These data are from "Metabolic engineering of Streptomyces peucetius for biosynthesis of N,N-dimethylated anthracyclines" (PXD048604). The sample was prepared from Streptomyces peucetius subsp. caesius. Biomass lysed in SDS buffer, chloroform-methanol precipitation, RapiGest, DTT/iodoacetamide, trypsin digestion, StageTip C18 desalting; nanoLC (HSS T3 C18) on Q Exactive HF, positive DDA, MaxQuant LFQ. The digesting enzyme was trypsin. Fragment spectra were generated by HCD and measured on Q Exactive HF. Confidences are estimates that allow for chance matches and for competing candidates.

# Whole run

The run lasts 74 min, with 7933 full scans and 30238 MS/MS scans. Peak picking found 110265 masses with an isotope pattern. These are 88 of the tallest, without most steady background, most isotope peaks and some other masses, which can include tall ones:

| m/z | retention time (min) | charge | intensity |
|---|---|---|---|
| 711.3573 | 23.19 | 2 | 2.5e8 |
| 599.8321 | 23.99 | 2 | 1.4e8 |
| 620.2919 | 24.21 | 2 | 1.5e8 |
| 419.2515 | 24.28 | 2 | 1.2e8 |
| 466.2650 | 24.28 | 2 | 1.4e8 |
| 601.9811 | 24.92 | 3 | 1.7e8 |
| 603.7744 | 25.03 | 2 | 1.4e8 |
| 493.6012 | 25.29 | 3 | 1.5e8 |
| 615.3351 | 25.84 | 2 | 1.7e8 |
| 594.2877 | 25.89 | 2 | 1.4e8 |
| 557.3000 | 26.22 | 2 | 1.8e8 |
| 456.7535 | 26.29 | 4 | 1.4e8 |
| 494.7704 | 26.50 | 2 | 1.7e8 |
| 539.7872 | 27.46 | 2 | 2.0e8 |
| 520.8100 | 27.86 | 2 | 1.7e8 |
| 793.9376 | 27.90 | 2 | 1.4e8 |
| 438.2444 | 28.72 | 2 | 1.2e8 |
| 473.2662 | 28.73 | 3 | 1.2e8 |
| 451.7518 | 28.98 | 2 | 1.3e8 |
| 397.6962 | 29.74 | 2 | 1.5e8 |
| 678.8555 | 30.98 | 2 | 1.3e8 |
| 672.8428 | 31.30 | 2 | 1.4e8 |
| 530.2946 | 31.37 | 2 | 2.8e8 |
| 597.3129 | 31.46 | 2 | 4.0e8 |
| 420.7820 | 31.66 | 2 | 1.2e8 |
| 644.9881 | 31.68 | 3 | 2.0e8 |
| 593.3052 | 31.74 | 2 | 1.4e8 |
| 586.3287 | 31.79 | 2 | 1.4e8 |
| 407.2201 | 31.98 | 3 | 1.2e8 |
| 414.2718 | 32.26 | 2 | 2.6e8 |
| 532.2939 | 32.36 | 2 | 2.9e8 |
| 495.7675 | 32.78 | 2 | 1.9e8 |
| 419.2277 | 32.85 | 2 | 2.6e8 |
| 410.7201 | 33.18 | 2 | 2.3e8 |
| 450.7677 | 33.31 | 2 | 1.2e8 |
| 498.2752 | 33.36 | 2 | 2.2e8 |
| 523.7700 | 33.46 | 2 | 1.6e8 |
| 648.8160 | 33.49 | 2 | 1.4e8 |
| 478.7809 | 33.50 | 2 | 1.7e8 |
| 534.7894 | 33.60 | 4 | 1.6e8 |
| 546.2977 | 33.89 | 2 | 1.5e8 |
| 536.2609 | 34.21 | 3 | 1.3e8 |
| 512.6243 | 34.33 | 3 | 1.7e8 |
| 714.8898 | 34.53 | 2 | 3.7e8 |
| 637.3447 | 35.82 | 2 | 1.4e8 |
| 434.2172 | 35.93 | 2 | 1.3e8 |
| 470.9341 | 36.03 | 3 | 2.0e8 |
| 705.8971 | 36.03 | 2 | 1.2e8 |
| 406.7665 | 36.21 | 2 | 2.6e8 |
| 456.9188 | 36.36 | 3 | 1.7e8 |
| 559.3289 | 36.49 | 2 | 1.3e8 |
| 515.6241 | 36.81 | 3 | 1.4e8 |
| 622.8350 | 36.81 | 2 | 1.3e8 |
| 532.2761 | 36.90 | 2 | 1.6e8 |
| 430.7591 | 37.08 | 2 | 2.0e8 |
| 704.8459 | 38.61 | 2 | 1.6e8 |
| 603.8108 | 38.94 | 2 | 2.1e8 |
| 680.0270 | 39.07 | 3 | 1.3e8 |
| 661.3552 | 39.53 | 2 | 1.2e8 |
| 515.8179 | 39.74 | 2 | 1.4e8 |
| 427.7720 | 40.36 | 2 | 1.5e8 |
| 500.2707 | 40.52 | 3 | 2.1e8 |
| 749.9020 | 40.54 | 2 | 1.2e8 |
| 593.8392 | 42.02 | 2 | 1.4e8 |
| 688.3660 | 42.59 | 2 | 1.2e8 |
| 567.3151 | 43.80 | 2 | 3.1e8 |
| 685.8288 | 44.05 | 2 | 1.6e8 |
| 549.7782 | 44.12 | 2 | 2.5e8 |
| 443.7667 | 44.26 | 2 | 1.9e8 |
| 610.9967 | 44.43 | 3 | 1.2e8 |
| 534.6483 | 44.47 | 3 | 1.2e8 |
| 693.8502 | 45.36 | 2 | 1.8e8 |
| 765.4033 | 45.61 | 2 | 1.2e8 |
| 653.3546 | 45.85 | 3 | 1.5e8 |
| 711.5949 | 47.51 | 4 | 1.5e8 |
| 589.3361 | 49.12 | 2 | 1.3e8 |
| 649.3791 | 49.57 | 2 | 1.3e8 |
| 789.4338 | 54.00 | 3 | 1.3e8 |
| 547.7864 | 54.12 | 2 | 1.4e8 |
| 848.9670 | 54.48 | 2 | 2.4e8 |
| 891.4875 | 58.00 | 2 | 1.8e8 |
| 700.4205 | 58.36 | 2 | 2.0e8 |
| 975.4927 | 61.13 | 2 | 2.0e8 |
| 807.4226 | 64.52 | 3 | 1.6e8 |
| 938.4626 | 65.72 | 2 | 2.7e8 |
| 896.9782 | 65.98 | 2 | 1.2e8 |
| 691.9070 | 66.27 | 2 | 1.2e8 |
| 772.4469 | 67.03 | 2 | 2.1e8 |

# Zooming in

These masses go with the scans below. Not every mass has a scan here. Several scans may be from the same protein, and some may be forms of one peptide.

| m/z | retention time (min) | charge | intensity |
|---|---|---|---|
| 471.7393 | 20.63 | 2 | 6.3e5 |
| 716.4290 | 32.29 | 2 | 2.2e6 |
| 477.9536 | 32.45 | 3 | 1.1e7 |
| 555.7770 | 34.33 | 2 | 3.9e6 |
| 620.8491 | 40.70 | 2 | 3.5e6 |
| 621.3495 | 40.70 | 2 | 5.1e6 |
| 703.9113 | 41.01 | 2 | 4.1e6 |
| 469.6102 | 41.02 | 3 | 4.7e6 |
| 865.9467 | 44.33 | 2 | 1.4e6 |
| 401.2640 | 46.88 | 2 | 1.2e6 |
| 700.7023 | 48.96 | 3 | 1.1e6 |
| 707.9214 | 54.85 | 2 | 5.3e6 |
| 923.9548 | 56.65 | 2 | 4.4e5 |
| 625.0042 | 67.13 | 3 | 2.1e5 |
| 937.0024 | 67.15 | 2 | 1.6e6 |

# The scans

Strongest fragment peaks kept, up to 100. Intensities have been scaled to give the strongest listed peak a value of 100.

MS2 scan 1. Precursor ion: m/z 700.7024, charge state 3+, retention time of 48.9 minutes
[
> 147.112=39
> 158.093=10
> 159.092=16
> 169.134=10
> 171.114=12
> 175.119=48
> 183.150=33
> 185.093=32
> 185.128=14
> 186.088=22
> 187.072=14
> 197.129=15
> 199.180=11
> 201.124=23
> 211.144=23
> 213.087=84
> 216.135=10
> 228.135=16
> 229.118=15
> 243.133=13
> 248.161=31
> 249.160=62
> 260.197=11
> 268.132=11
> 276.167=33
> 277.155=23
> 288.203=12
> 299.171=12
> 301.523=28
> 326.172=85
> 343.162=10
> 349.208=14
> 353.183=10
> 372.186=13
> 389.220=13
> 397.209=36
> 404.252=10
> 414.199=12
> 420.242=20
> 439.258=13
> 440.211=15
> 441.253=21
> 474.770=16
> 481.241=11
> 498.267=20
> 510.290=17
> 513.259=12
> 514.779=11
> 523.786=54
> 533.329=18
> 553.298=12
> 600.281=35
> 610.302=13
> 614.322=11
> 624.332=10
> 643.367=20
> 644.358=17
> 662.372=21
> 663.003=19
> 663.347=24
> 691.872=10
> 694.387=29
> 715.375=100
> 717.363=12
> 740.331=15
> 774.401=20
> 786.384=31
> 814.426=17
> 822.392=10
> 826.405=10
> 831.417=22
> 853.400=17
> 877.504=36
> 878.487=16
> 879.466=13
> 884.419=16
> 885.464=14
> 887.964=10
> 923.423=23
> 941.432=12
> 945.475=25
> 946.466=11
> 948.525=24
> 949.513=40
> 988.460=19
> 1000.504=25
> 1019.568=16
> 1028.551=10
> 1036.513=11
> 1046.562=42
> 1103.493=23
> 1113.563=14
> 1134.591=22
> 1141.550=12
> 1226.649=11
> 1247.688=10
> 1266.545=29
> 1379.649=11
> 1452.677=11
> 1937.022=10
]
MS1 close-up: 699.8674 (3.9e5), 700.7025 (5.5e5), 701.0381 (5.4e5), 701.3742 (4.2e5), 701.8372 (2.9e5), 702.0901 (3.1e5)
Ranked matches:
* HLLDMTETLPPGTPVPPER: 90%
From: GntR family transcriptional regulator (OGH68_24475, A0ABY6IEH1)
Annotation: 158.093 -> y1-NH3+; 175.119 -> y1+; 299.171 -> y5++; 389.220 -> y7-H2O++; 481.241 -> y4-NH3+; 498.267 -> y4+; 514.779 -> y10-H2O++; 523.786 -> y10++; 610.302 -> b5+; 694.387 -> y6+; 923.423 -> b8-H2O+; 941.432 -> b8+; 949.513 -> y9+; 1028.551 -> y10-H2O+; 1036.513 -> b9-H2O+; 1046.562 -> y10+

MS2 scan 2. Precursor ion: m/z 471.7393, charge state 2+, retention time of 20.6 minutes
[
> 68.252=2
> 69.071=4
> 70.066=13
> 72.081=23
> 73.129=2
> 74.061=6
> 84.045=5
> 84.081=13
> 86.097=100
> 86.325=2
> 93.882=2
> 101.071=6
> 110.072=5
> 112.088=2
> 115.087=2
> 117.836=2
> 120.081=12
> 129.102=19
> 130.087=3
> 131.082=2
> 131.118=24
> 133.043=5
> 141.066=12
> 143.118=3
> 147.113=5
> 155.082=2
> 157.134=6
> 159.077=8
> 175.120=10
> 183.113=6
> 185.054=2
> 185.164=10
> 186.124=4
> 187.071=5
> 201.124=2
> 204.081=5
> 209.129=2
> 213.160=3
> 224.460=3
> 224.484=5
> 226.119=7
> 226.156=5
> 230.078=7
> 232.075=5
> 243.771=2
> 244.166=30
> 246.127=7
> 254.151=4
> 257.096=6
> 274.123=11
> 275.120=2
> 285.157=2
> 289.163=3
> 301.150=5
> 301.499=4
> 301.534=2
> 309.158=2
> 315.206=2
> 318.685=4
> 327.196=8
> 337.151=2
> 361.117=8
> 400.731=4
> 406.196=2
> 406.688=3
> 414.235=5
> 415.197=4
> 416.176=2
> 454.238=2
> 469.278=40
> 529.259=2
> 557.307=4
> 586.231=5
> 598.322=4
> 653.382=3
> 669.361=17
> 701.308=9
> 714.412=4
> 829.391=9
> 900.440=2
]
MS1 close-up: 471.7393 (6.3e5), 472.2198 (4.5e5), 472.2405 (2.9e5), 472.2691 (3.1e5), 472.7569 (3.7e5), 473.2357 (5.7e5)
Ranked matches:
* IC[Carbamidomethyl]AEPGAPK: 99%
Annotation: 70.066 -> Imm-P; 84.045 -> Imm-E-H2O; 84.081 -> Imm-K-NH3; 86.097 -> Imm-L/I; 129.102 -> y1-H2O+; 130.087 -> y1-NH3+; 133.043 -> Imm-C(cam); 147.113 -> y1+; 155.082 -> int PG; 204.081 -> int C[Carbamidomethyl]A-CO; 226.119 -> int PGA; 226.156 -> y2-H2O+; 232.075 -> int C[Carbamidomethyl]A; 244.166 -> y2+; 246.127 -> a2+; 274.123 -> b2+; 315.206 -> y3+; 361.117 -> int C[Carbamidomethyl]AE; 406.196 -> y8-H2O++; 406.688 -> y8-NH3++; 415.197 -> y8++; 469.278 -> y5+; 598.322 -> y6+; 669.361 -> y7+; 829.391 -> y8+

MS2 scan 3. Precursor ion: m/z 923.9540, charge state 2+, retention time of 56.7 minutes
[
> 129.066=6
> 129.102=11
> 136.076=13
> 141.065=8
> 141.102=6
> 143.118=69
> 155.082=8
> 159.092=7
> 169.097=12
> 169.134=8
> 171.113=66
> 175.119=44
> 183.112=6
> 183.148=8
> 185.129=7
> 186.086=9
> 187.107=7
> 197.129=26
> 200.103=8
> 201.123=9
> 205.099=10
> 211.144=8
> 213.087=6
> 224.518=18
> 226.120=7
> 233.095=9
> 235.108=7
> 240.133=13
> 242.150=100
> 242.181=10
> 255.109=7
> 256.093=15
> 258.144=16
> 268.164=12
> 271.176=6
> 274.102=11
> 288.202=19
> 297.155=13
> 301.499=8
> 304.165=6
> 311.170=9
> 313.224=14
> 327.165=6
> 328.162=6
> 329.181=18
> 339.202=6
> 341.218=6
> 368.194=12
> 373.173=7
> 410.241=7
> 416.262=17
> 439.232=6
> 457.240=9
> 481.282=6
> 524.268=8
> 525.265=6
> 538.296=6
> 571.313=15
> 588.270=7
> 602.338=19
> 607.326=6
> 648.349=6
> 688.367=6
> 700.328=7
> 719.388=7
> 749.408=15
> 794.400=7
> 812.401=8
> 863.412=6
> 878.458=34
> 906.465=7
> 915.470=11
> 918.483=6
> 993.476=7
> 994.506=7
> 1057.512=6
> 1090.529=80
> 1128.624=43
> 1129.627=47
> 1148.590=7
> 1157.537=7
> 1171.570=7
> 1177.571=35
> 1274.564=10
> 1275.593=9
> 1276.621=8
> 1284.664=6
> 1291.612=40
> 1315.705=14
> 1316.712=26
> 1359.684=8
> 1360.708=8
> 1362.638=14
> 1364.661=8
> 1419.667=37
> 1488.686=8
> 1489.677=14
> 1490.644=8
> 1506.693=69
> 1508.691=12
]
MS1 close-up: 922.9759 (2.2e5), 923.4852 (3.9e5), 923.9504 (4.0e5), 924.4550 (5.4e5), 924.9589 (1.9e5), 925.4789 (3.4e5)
Ranked matches: no peptide assigned

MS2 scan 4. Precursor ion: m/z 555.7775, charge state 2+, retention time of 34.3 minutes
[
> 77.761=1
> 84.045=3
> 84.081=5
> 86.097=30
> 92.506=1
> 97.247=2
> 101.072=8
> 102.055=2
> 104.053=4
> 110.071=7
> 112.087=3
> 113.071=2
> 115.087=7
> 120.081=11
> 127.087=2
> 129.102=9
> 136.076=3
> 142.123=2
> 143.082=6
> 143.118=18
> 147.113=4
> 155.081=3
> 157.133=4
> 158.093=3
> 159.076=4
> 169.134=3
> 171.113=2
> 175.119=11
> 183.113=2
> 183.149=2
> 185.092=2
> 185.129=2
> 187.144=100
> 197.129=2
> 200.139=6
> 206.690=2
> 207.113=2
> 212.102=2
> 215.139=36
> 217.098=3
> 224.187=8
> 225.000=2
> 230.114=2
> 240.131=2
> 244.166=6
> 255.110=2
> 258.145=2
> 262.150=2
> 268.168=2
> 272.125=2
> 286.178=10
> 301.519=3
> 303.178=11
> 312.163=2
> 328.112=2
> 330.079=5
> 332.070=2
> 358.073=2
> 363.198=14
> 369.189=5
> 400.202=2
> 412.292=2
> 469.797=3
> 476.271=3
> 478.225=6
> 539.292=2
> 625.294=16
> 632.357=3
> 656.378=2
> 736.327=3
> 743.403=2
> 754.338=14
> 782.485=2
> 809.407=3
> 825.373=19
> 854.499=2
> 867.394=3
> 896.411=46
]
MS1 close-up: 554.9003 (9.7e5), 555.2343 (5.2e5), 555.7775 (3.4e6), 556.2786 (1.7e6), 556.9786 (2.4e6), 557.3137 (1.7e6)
Ranked matches:
* TLAAEFDTSR: 99%
From: GntR family transcriptional regulator (OGH68_24475, A0ABY6IEH1)
Annotation: 84.045 -> Imm-E-H2O; 86.097 -> Imm-L/I; 102.055 -> Imm-E; 112.087 -> Imm-R-NH3; 115.087 -> int AA-CO; 120.081 -> Imm-F; 143.082 -> int AA; 157.133 -> int LA-CO; 158.093 -> y1-NH3+; 175.119 -> y1+; 185.129 -> int LA; 187.144 -> a2+; 197.129 -> b2-H2O+; 215.139 -> b2+; 262.150 -> y2+; 268.168 -> b3-H2O+; 272.125 -> int AAE; 286.178 -> b3+; 363.198 -> y3+; 478.225 -> y4+; 625.294 -> y5+; 736.327 -> y6-H2O+; 754.338 -> y6+; 825.373 -> y7+; 896.411 -> y8+

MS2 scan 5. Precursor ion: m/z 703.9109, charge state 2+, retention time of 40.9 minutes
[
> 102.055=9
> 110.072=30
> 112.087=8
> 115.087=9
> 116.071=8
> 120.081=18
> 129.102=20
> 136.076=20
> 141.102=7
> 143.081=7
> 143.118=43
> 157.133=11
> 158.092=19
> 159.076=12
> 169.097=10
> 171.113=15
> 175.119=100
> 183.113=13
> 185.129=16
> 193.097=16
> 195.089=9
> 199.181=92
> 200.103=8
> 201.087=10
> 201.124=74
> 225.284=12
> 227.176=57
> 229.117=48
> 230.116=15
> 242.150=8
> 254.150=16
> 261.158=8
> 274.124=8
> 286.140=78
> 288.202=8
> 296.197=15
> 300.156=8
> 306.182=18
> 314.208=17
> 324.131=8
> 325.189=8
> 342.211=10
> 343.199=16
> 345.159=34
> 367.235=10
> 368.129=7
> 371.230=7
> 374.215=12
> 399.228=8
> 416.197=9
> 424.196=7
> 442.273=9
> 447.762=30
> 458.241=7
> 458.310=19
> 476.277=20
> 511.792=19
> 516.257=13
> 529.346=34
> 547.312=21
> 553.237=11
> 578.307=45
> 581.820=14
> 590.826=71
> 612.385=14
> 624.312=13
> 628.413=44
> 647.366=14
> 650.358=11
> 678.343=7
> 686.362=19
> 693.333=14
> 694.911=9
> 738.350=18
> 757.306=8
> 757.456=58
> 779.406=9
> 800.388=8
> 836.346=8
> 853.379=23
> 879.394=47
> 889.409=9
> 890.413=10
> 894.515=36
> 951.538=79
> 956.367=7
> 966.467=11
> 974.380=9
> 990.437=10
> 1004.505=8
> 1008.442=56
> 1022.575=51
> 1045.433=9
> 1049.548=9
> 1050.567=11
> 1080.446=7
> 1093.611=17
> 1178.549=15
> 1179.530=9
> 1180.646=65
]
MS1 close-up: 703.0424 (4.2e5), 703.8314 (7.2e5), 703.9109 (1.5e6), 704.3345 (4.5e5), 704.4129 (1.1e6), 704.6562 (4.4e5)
Ranked matches:
* LLSAAGHEVAGIIR: 99%
Annotation: 102.055 -> Imm-E; 110.072 -> Imm-H; 112.087 -> Imm-R-NH3; 115.087 -> int AA-CO; 143.081 -> int AA; 143.118 -> int VA-CO; 158.092 -> y1-NH3+; 159.076 -> int SA; 171.113 -> int VA; 175.119 -> y1+; 183.113 -> int LS-H2O; 195.089 -> int GH; 199.181 -> a2+; 200.103 -> int AAG; 201.124 -> int LS; 227.176 -> b2+; 230.116 -> int SAA; 242.150 -> int AGI; 288.202 -> y2+; 296.197 -> b3-H2O+; 300.156 -> int EVA; 314.208 -> b3+; 324.131 -> int GHE; 343.199 -> int LSAA; 367.235 -> b4-H2O+; 447.762 -> y8++; 458.310 -> y4+; 476.277 -> y9++; 511.792 -> y10++; 529.346 -> y5+; 547.312 -> y11++; 581.820 -> y12-H2O++; 590.826 -> y12++; 628.413 -> y6+; 647.366 -> y13++; 650.358 -> b7+; 694.911 -> precursor-H2O++; 757.456 -> y7+; 779.406 -> b8+; 894.515 -> y8+; 951.538 -> y9+; 1022.575 -> y10+; 1093.611 -> y11+; 1180.646 -> y12+
Probable co-eluting peptide: DLGIEGEDGFAQR/2 at m/z 703.83, with 229.117 -> b2+; 286.140 -> b3+; 374.215 -> y3+; 399.228 -> b4+; 578.307 -> y5+; 693.333 -> y6+; 879.394 -> y8+; 1008.442 -> y9+; 1178.549 -> y11+

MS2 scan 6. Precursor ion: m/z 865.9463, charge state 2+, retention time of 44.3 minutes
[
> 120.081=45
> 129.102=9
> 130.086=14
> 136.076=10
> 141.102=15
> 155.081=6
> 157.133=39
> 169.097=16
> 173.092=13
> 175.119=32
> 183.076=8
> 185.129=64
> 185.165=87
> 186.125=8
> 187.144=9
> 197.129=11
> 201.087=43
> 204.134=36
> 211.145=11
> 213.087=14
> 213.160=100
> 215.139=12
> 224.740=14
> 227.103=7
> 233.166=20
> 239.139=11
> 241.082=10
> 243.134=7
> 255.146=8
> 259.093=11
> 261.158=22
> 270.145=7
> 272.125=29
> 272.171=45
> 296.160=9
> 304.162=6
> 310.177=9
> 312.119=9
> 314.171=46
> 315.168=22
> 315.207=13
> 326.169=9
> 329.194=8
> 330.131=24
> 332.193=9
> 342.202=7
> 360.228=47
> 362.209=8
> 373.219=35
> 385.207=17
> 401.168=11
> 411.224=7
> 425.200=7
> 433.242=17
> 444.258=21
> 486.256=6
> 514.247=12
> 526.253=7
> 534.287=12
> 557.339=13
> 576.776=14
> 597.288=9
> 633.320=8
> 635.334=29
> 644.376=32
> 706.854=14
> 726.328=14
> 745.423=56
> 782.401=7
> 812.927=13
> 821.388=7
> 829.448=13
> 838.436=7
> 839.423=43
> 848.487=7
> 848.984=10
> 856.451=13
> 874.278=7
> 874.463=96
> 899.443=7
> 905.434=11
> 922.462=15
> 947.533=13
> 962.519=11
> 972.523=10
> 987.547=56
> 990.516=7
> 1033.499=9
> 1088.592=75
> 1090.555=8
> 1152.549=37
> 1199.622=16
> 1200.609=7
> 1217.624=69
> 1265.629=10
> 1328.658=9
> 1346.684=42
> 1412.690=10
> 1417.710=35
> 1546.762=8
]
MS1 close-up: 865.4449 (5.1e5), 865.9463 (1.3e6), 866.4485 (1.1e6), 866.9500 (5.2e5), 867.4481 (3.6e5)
Ranked matches:
* LAEAEETIETSLATPR: 99%
From: GntR family transcriptional regulator (OGH68_24475, A0ABY6IEH1)
Annotation: 155.081 -> int AT-H2O; 157.133 -> a2+; 173.092 -> int AT; 175.119 -> y1+; 183.076 -> int AE-H2O; 185.129 -> b2+; 187.144 -> int TI-CO; 197.129 -> int TI-H2O; 201.087 -> int AE; 215.139 -> int TI; 241.082 -> int EE-H2O; 243.134 -> int IE; 255.146 -> y2-NH3+; 259.093 -> int EE; 270.145 -> int ATP; 272.125 -> int AEA; 272.171 -> y2+; 296.160 -> b3-H2O+; 312.119 -> int EAE-H2O; 314.171 -> b3+; 330.131 -> int EAE; 373.219 -> y3+; 385.207 -> b4+; 401.168 -> int AEAE; 444.258 -> y4+; 486.256 -> a5+; 514.247 -> b5+; 557.339 -> y5+; 644.376 -> y6+; 726.328 -> b7-H2O+; 745.423 -> y7+; 839.423 -> b8-H2O+; 856.451 -> y8-H2O+; 874.463 -> y8+; 987.547 -> y9+; 1088.592 -> y10+; 1199.622 -> y11-H2O+; 1200.609 -> y11-NH3+; 1217.624 -> y11+; 1328.658 -> y12-H2O+; 1346.684 -> y12+; 1417.710 -> y13+; 1546.762 -> y14+

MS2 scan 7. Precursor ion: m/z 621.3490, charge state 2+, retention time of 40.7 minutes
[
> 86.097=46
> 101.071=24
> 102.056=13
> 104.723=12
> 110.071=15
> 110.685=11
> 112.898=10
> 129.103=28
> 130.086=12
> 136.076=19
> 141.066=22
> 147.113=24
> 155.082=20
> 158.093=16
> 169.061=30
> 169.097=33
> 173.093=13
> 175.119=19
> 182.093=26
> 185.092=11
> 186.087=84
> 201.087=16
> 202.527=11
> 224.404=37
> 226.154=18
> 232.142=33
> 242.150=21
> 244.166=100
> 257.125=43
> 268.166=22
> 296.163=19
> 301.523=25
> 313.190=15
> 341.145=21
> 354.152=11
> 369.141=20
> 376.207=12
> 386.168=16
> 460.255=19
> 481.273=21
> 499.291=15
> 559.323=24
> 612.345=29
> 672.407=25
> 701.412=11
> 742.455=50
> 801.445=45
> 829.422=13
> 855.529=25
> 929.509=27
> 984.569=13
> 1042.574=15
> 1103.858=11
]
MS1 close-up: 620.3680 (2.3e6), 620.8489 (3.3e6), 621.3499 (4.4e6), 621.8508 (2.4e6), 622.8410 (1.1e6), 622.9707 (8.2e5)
Ranked matches:
* QALQELVVEGR: 99%
From: GntR family transcriptional regulator (OGH68_24475, A0ABY6IEH1)
Annotation: 86.097 -> Imm-L/I; 101.071 -> a1+; 102.056 -> Imm-E; 158.093 -> y1-NH3+; 175.119 -> y1+; 182.093 -> b2-H2O+; 232.142 -> y2+; 296.163 -> b3-NH3+; 313.190 -> b3+; 460.255 -> y4+; 559.323 -> y5+; 612.345 -> precursor-H2O++; 672.407 -> y6+; 801.445 -> y7+; 929.509 -> y8+; 1042.574 -> y9+

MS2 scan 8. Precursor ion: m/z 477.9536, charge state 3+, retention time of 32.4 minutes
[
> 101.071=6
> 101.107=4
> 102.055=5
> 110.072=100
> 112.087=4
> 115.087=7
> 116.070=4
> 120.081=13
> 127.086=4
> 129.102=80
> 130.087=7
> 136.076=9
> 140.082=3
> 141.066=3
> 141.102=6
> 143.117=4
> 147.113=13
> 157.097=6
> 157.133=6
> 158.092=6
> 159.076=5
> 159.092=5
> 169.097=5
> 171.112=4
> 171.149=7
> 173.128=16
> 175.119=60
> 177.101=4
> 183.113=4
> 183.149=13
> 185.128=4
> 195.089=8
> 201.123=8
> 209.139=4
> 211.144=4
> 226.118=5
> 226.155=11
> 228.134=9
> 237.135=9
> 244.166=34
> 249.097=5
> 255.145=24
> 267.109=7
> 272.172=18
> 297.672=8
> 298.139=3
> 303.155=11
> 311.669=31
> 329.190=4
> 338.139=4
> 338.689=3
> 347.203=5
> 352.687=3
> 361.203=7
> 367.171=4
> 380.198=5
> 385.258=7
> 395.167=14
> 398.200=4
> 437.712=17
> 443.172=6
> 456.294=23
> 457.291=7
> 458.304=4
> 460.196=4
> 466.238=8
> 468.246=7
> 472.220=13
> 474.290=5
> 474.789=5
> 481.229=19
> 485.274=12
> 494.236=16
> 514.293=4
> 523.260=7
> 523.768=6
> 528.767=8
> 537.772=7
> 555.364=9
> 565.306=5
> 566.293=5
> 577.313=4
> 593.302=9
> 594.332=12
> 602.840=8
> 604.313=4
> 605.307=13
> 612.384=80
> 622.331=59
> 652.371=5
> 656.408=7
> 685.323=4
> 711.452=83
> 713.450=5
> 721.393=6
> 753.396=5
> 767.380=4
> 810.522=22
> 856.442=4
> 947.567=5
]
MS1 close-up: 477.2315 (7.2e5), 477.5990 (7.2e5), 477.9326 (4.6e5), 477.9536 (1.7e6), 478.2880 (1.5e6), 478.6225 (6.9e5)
Ranked matches:
* KVGAEHVVGVALPR: 99%
Annotation: 101.107 -> a1+; 102.055 -> Imm-E; 110.072 -> Imm-H; 112.087 -> Imm-R-NH3; 129.102 -> int VG-CO; 143.117 -> int VA-CO; 157.097 -> int VG; 157.133 -> int AL-CO; 158.092 -> y1-NH3+; 171.112 -> int VA; 175.119 -> y1+; 185.128 -> int AL; 209.139 -> int HV-CO; 211.144 -> b2-NH3+; 228.134 -> int VGA; 237.135 -> int HV; 249.097 -> int EH-H2O; 255.145 -> y2-NH3+; 267.109 -> int EH; 272.172 -> y2+; 303.155 -> b6-NH3++; 311.669 -> b6++; 352.687 -> b7-NH3++; 361.203 -> b7++; 385.258 -> y3+; 395.167 -> int GAEH; 456.294 -> y4+; 468.246 -> b5-NH3+; 474.290 -> y9++; 474.789 -> y9++ 13C; 485.274 -> b5+; 555.364 -> y5+; 594.332 -> y12-NH3++; 602.840 -> y12++; 604.313 -> b6-H2O+; 605.307 -> b6-NH3+; 612.384 -> y6+; 622.331 -> b6+; 652.371 -> y13++; 711.452 -> y7+; 721.393 -> b7+; 810.522 -> y8+; 947.567 -> y9+

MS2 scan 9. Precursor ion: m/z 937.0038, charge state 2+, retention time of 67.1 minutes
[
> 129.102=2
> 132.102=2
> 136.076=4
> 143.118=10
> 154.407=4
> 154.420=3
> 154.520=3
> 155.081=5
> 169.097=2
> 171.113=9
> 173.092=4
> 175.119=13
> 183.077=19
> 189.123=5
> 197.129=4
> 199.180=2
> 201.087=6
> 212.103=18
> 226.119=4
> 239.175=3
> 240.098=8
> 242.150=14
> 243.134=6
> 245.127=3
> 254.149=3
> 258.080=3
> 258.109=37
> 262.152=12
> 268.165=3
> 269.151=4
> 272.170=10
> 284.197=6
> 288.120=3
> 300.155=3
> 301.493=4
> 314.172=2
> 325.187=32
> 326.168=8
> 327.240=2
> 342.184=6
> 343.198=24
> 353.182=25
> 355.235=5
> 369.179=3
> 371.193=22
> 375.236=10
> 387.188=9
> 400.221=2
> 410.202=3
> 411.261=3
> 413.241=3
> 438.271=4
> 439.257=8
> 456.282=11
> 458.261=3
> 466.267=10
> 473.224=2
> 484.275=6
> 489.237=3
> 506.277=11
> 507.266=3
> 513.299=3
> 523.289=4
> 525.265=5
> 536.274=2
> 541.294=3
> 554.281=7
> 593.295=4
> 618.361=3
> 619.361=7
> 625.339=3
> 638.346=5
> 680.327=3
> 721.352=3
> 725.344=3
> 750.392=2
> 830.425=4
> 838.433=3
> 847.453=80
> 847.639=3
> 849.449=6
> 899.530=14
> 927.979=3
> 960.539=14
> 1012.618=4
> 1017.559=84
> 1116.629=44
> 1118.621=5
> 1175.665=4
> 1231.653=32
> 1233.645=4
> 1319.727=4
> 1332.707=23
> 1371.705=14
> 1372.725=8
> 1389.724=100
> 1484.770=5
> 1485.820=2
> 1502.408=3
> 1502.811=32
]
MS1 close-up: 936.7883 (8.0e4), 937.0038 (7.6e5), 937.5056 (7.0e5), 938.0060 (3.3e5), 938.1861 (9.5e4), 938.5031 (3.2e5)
Ranked matches:
* EAGLLGTDVGLPMLMLSR: 99%
From: GntR family transcriptional regulator (OGH68_24475, A0ABY6IEH1)
Annotation: 143.118 -> int GL-CO; 171.113 -> int GL; 173.092 -> a2+; 175.119 -> y1+; 183.077 -> b2-H2O+; 201.087 -> b2+; 240.098 -> b3-H2O+; 242.150 -> int AGL; 245.127 -> y2-NH3+; 258.109 -> b3+; 262.152 -> y2+; 268.165 -> int GLP; 284.197 -> int GLL; 342.184 -> int LPM; 343.198 -> a4+; 353.182 -> b4-H2O+; 355.235 -> int AGLL; 371.193 -> b4+; 375.236 -> y3+; 387.188 -> int LGTD; 456.282 -> a5+; 466.267 -> b5-H2O+; 473.224 -> int PMLM; 484.275 -> b5+; 506.277 -> y4+; 523.289 -> b6-H2O+; 541.294 -> b6+; 619.361 -> y5+; 830.425 -> y7-NH3+; 838.433 -> b9-H2O+; 847.453 -> y7+; 960.539 -> y8+; 1017.559 -> y9+; 1116.629 -> y10+; 1231.653 -> y11+; 1332.707 -> y12+; 1371.705 -> y13-H2O+; 1389.724 -> y13+; 1502.811 -> y14+

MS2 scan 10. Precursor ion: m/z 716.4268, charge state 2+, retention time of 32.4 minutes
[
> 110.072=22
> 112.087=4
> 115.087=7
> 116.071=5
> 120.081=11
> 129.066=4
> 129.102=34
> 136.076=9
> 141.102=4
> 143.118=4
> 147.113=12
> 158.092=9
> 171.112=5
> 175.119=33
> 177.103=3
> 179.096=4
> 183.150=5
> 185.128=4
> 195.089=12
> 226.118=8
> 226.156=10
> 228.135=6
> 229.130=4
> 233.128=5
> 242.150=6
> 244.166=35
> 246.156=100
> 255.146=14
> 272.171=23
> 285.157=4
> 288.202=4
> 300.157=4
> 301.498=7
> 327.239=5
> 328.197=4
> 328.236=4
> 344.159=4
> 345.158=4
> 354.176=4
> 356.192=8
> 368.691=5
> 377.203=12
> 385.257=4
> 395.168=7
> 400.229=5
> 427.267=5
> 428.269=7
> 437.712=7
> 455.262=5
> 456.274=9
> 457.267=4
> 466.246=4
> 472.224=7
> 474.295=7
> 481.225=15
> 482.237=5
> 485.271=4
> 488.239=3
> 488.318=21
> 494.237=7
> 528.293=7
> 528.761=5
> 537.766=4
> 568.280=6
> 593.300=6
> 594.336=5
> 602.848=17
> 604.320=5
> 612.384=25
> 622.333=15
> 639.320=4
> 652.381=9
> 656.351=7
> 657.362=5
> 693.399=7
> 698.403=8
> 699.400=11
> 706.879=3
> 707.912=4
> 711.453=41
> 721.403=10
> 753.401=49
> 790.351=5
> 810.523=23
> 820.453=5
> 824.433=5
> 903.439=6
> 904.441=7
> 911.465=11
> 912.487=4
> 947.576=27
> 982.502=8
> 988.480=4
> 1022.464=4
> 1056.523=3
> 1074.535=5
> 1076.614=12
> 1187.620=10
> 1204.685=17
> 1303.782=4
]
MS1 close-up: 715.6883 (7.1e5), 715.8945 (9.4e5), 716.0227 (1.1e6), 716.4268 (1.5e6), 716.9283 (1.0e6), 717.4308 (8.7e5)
The same neutral mass as scan 8, at another charge and at about the same time. Shared peaks include scan 8's y3+, y6+, y7+, y8+, y9+, y9++, y12++ and y13++.
Ranked matches:
* KVGAEHVVGVALPR: 99%
Annotation: 110.072 -> Imm-H; 112.087 -> Imm-R-NH3; 158.092 -> y1-NH3+; 175.119 -> y1+; 255.146 -> y2-NH3+; 272.171 -> y2+; 385.257 -> y3+; 395.168 -> int GAEH; 474.295 -> y9++; 485.271 -> b5+; 594.336 -> y12-NH3++; 602.848 -> y12++; 604.320 -> b6-H2O+; 612.384 -> y6+; 622.333 -> b6+; 652.381 -> y13++; 707.912 -> precursor-NH3++; 711.453 -> y7+; 721.403 -> b7+; 810.523 -> y8+; 947.576 -> y9+; 1076.614 -> y10+; 1204.685 -> y12+
Probable co-eluting peptide: LGGFQERDPYASAPQQQPR/3 at m/z 715.69, with 171.112 -> b2+; 228.135 -> b3+; 400.229 -> y3+; 528.293 -> y4+; 656.351 -> y5+; 753.401 -> y6+; 903.439 -> b8+

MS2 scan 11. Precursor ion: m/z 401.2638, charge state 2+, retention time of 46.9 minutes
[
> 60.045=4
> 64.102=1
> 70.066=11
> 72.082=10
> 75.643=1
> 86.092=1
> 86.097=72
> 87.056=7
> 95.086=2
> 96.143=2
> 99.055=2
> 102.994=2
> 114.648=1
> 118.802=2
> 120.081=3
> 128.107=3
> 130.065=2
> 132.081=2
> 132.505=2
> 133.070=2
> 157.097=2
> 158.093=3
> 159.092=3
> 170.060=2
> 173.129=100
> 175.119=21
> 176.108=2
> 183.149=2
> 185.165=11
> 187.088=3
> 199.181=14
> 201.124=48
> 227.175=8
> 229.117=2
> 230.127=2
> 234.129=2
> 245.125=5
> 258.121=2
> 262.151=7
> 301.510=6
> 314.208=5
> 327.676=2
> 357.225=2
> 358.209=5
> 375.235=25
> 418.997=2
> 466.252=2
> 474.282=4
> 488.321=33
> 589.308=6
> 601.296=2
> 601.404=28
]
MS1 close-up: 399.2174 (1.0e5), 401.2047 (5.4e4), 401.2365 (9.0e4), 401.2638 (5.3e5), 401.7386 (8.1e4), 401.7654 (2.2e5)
Ranked matches:
* SLLLLSR: 99%
Annotation: 60.045 -> a1+; 86.097 -> Imm-L/I; 158.093 -> y1-NH3+; 173.129 -> a2+; 175.119 -> y1+; 199.181 -> int LL-CO; 201.124 -> b2+; 227.175 -> int LL; 245.125 -> y2-NH3+; 262.151 -> y2+; 314.208 -> b3+; 357.225 -> y3-H2O+; 358.209 -> y3-NH3+; 375.235 -> y3+; 488.321 -> y4+; 601.404 -> y5+

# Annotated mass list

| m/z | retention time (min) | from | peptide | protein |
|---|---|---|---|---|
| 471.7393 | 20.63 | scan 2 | IC[Carbamidomethyl]AEPGAPK | - |
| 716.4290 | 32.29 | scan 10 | KVGAEHVVGVALPR | - |
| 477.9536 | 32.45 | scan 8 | KVGAEHVVGVALPR | - |
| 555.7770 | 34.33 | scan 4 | TLAAEFDTSR | GntR family transcriptional regulator (A0ABY6IEH1) |
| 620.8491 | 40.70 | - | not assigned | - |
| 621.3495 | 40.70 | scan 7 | QALQELVVEGR | GntR family transcriptional regulator (A0ABY6IEH1) |
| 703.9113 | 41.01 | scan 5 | LLSAAGHEVAGIIR | - |
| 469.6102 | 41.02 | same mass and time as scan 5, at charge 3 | LLSAAGHEVAGIIR | - |
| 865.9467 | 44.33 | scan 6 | LAEAEETIETSLATPR | GntR family transcriptional regulator (A0ABY6IEH1) |
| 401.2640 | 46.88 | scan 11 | SLLLLSR | - |
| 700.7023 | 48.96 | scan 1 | HLLDMTETLPPGTPVPPER | GntR family transcriptional regulator (A0ABY6IEH1) |
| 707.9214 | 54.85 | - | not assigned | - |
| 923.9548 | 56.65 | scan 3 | not assigned | - |
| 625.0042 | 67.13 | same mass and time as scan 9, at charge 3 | EAGLLGTDVGLPMLMLSR | GntR family transcriptional regulator (A0ABY6IEH1) |
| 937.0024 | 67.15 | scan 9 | EAGLLGTDVGLPMLMLSR | GntR family transcriptional regulator (A0ABY6IEH1) |

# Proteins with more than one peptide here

- Scans 1, 4, 6, 7 and 9: 5 peptides of GntR family transcriptional regulator (OGH68_24475, A0ABY6IEH1). These scans cover residues 30-58, 63-73 and 188-221 of its 254 residues.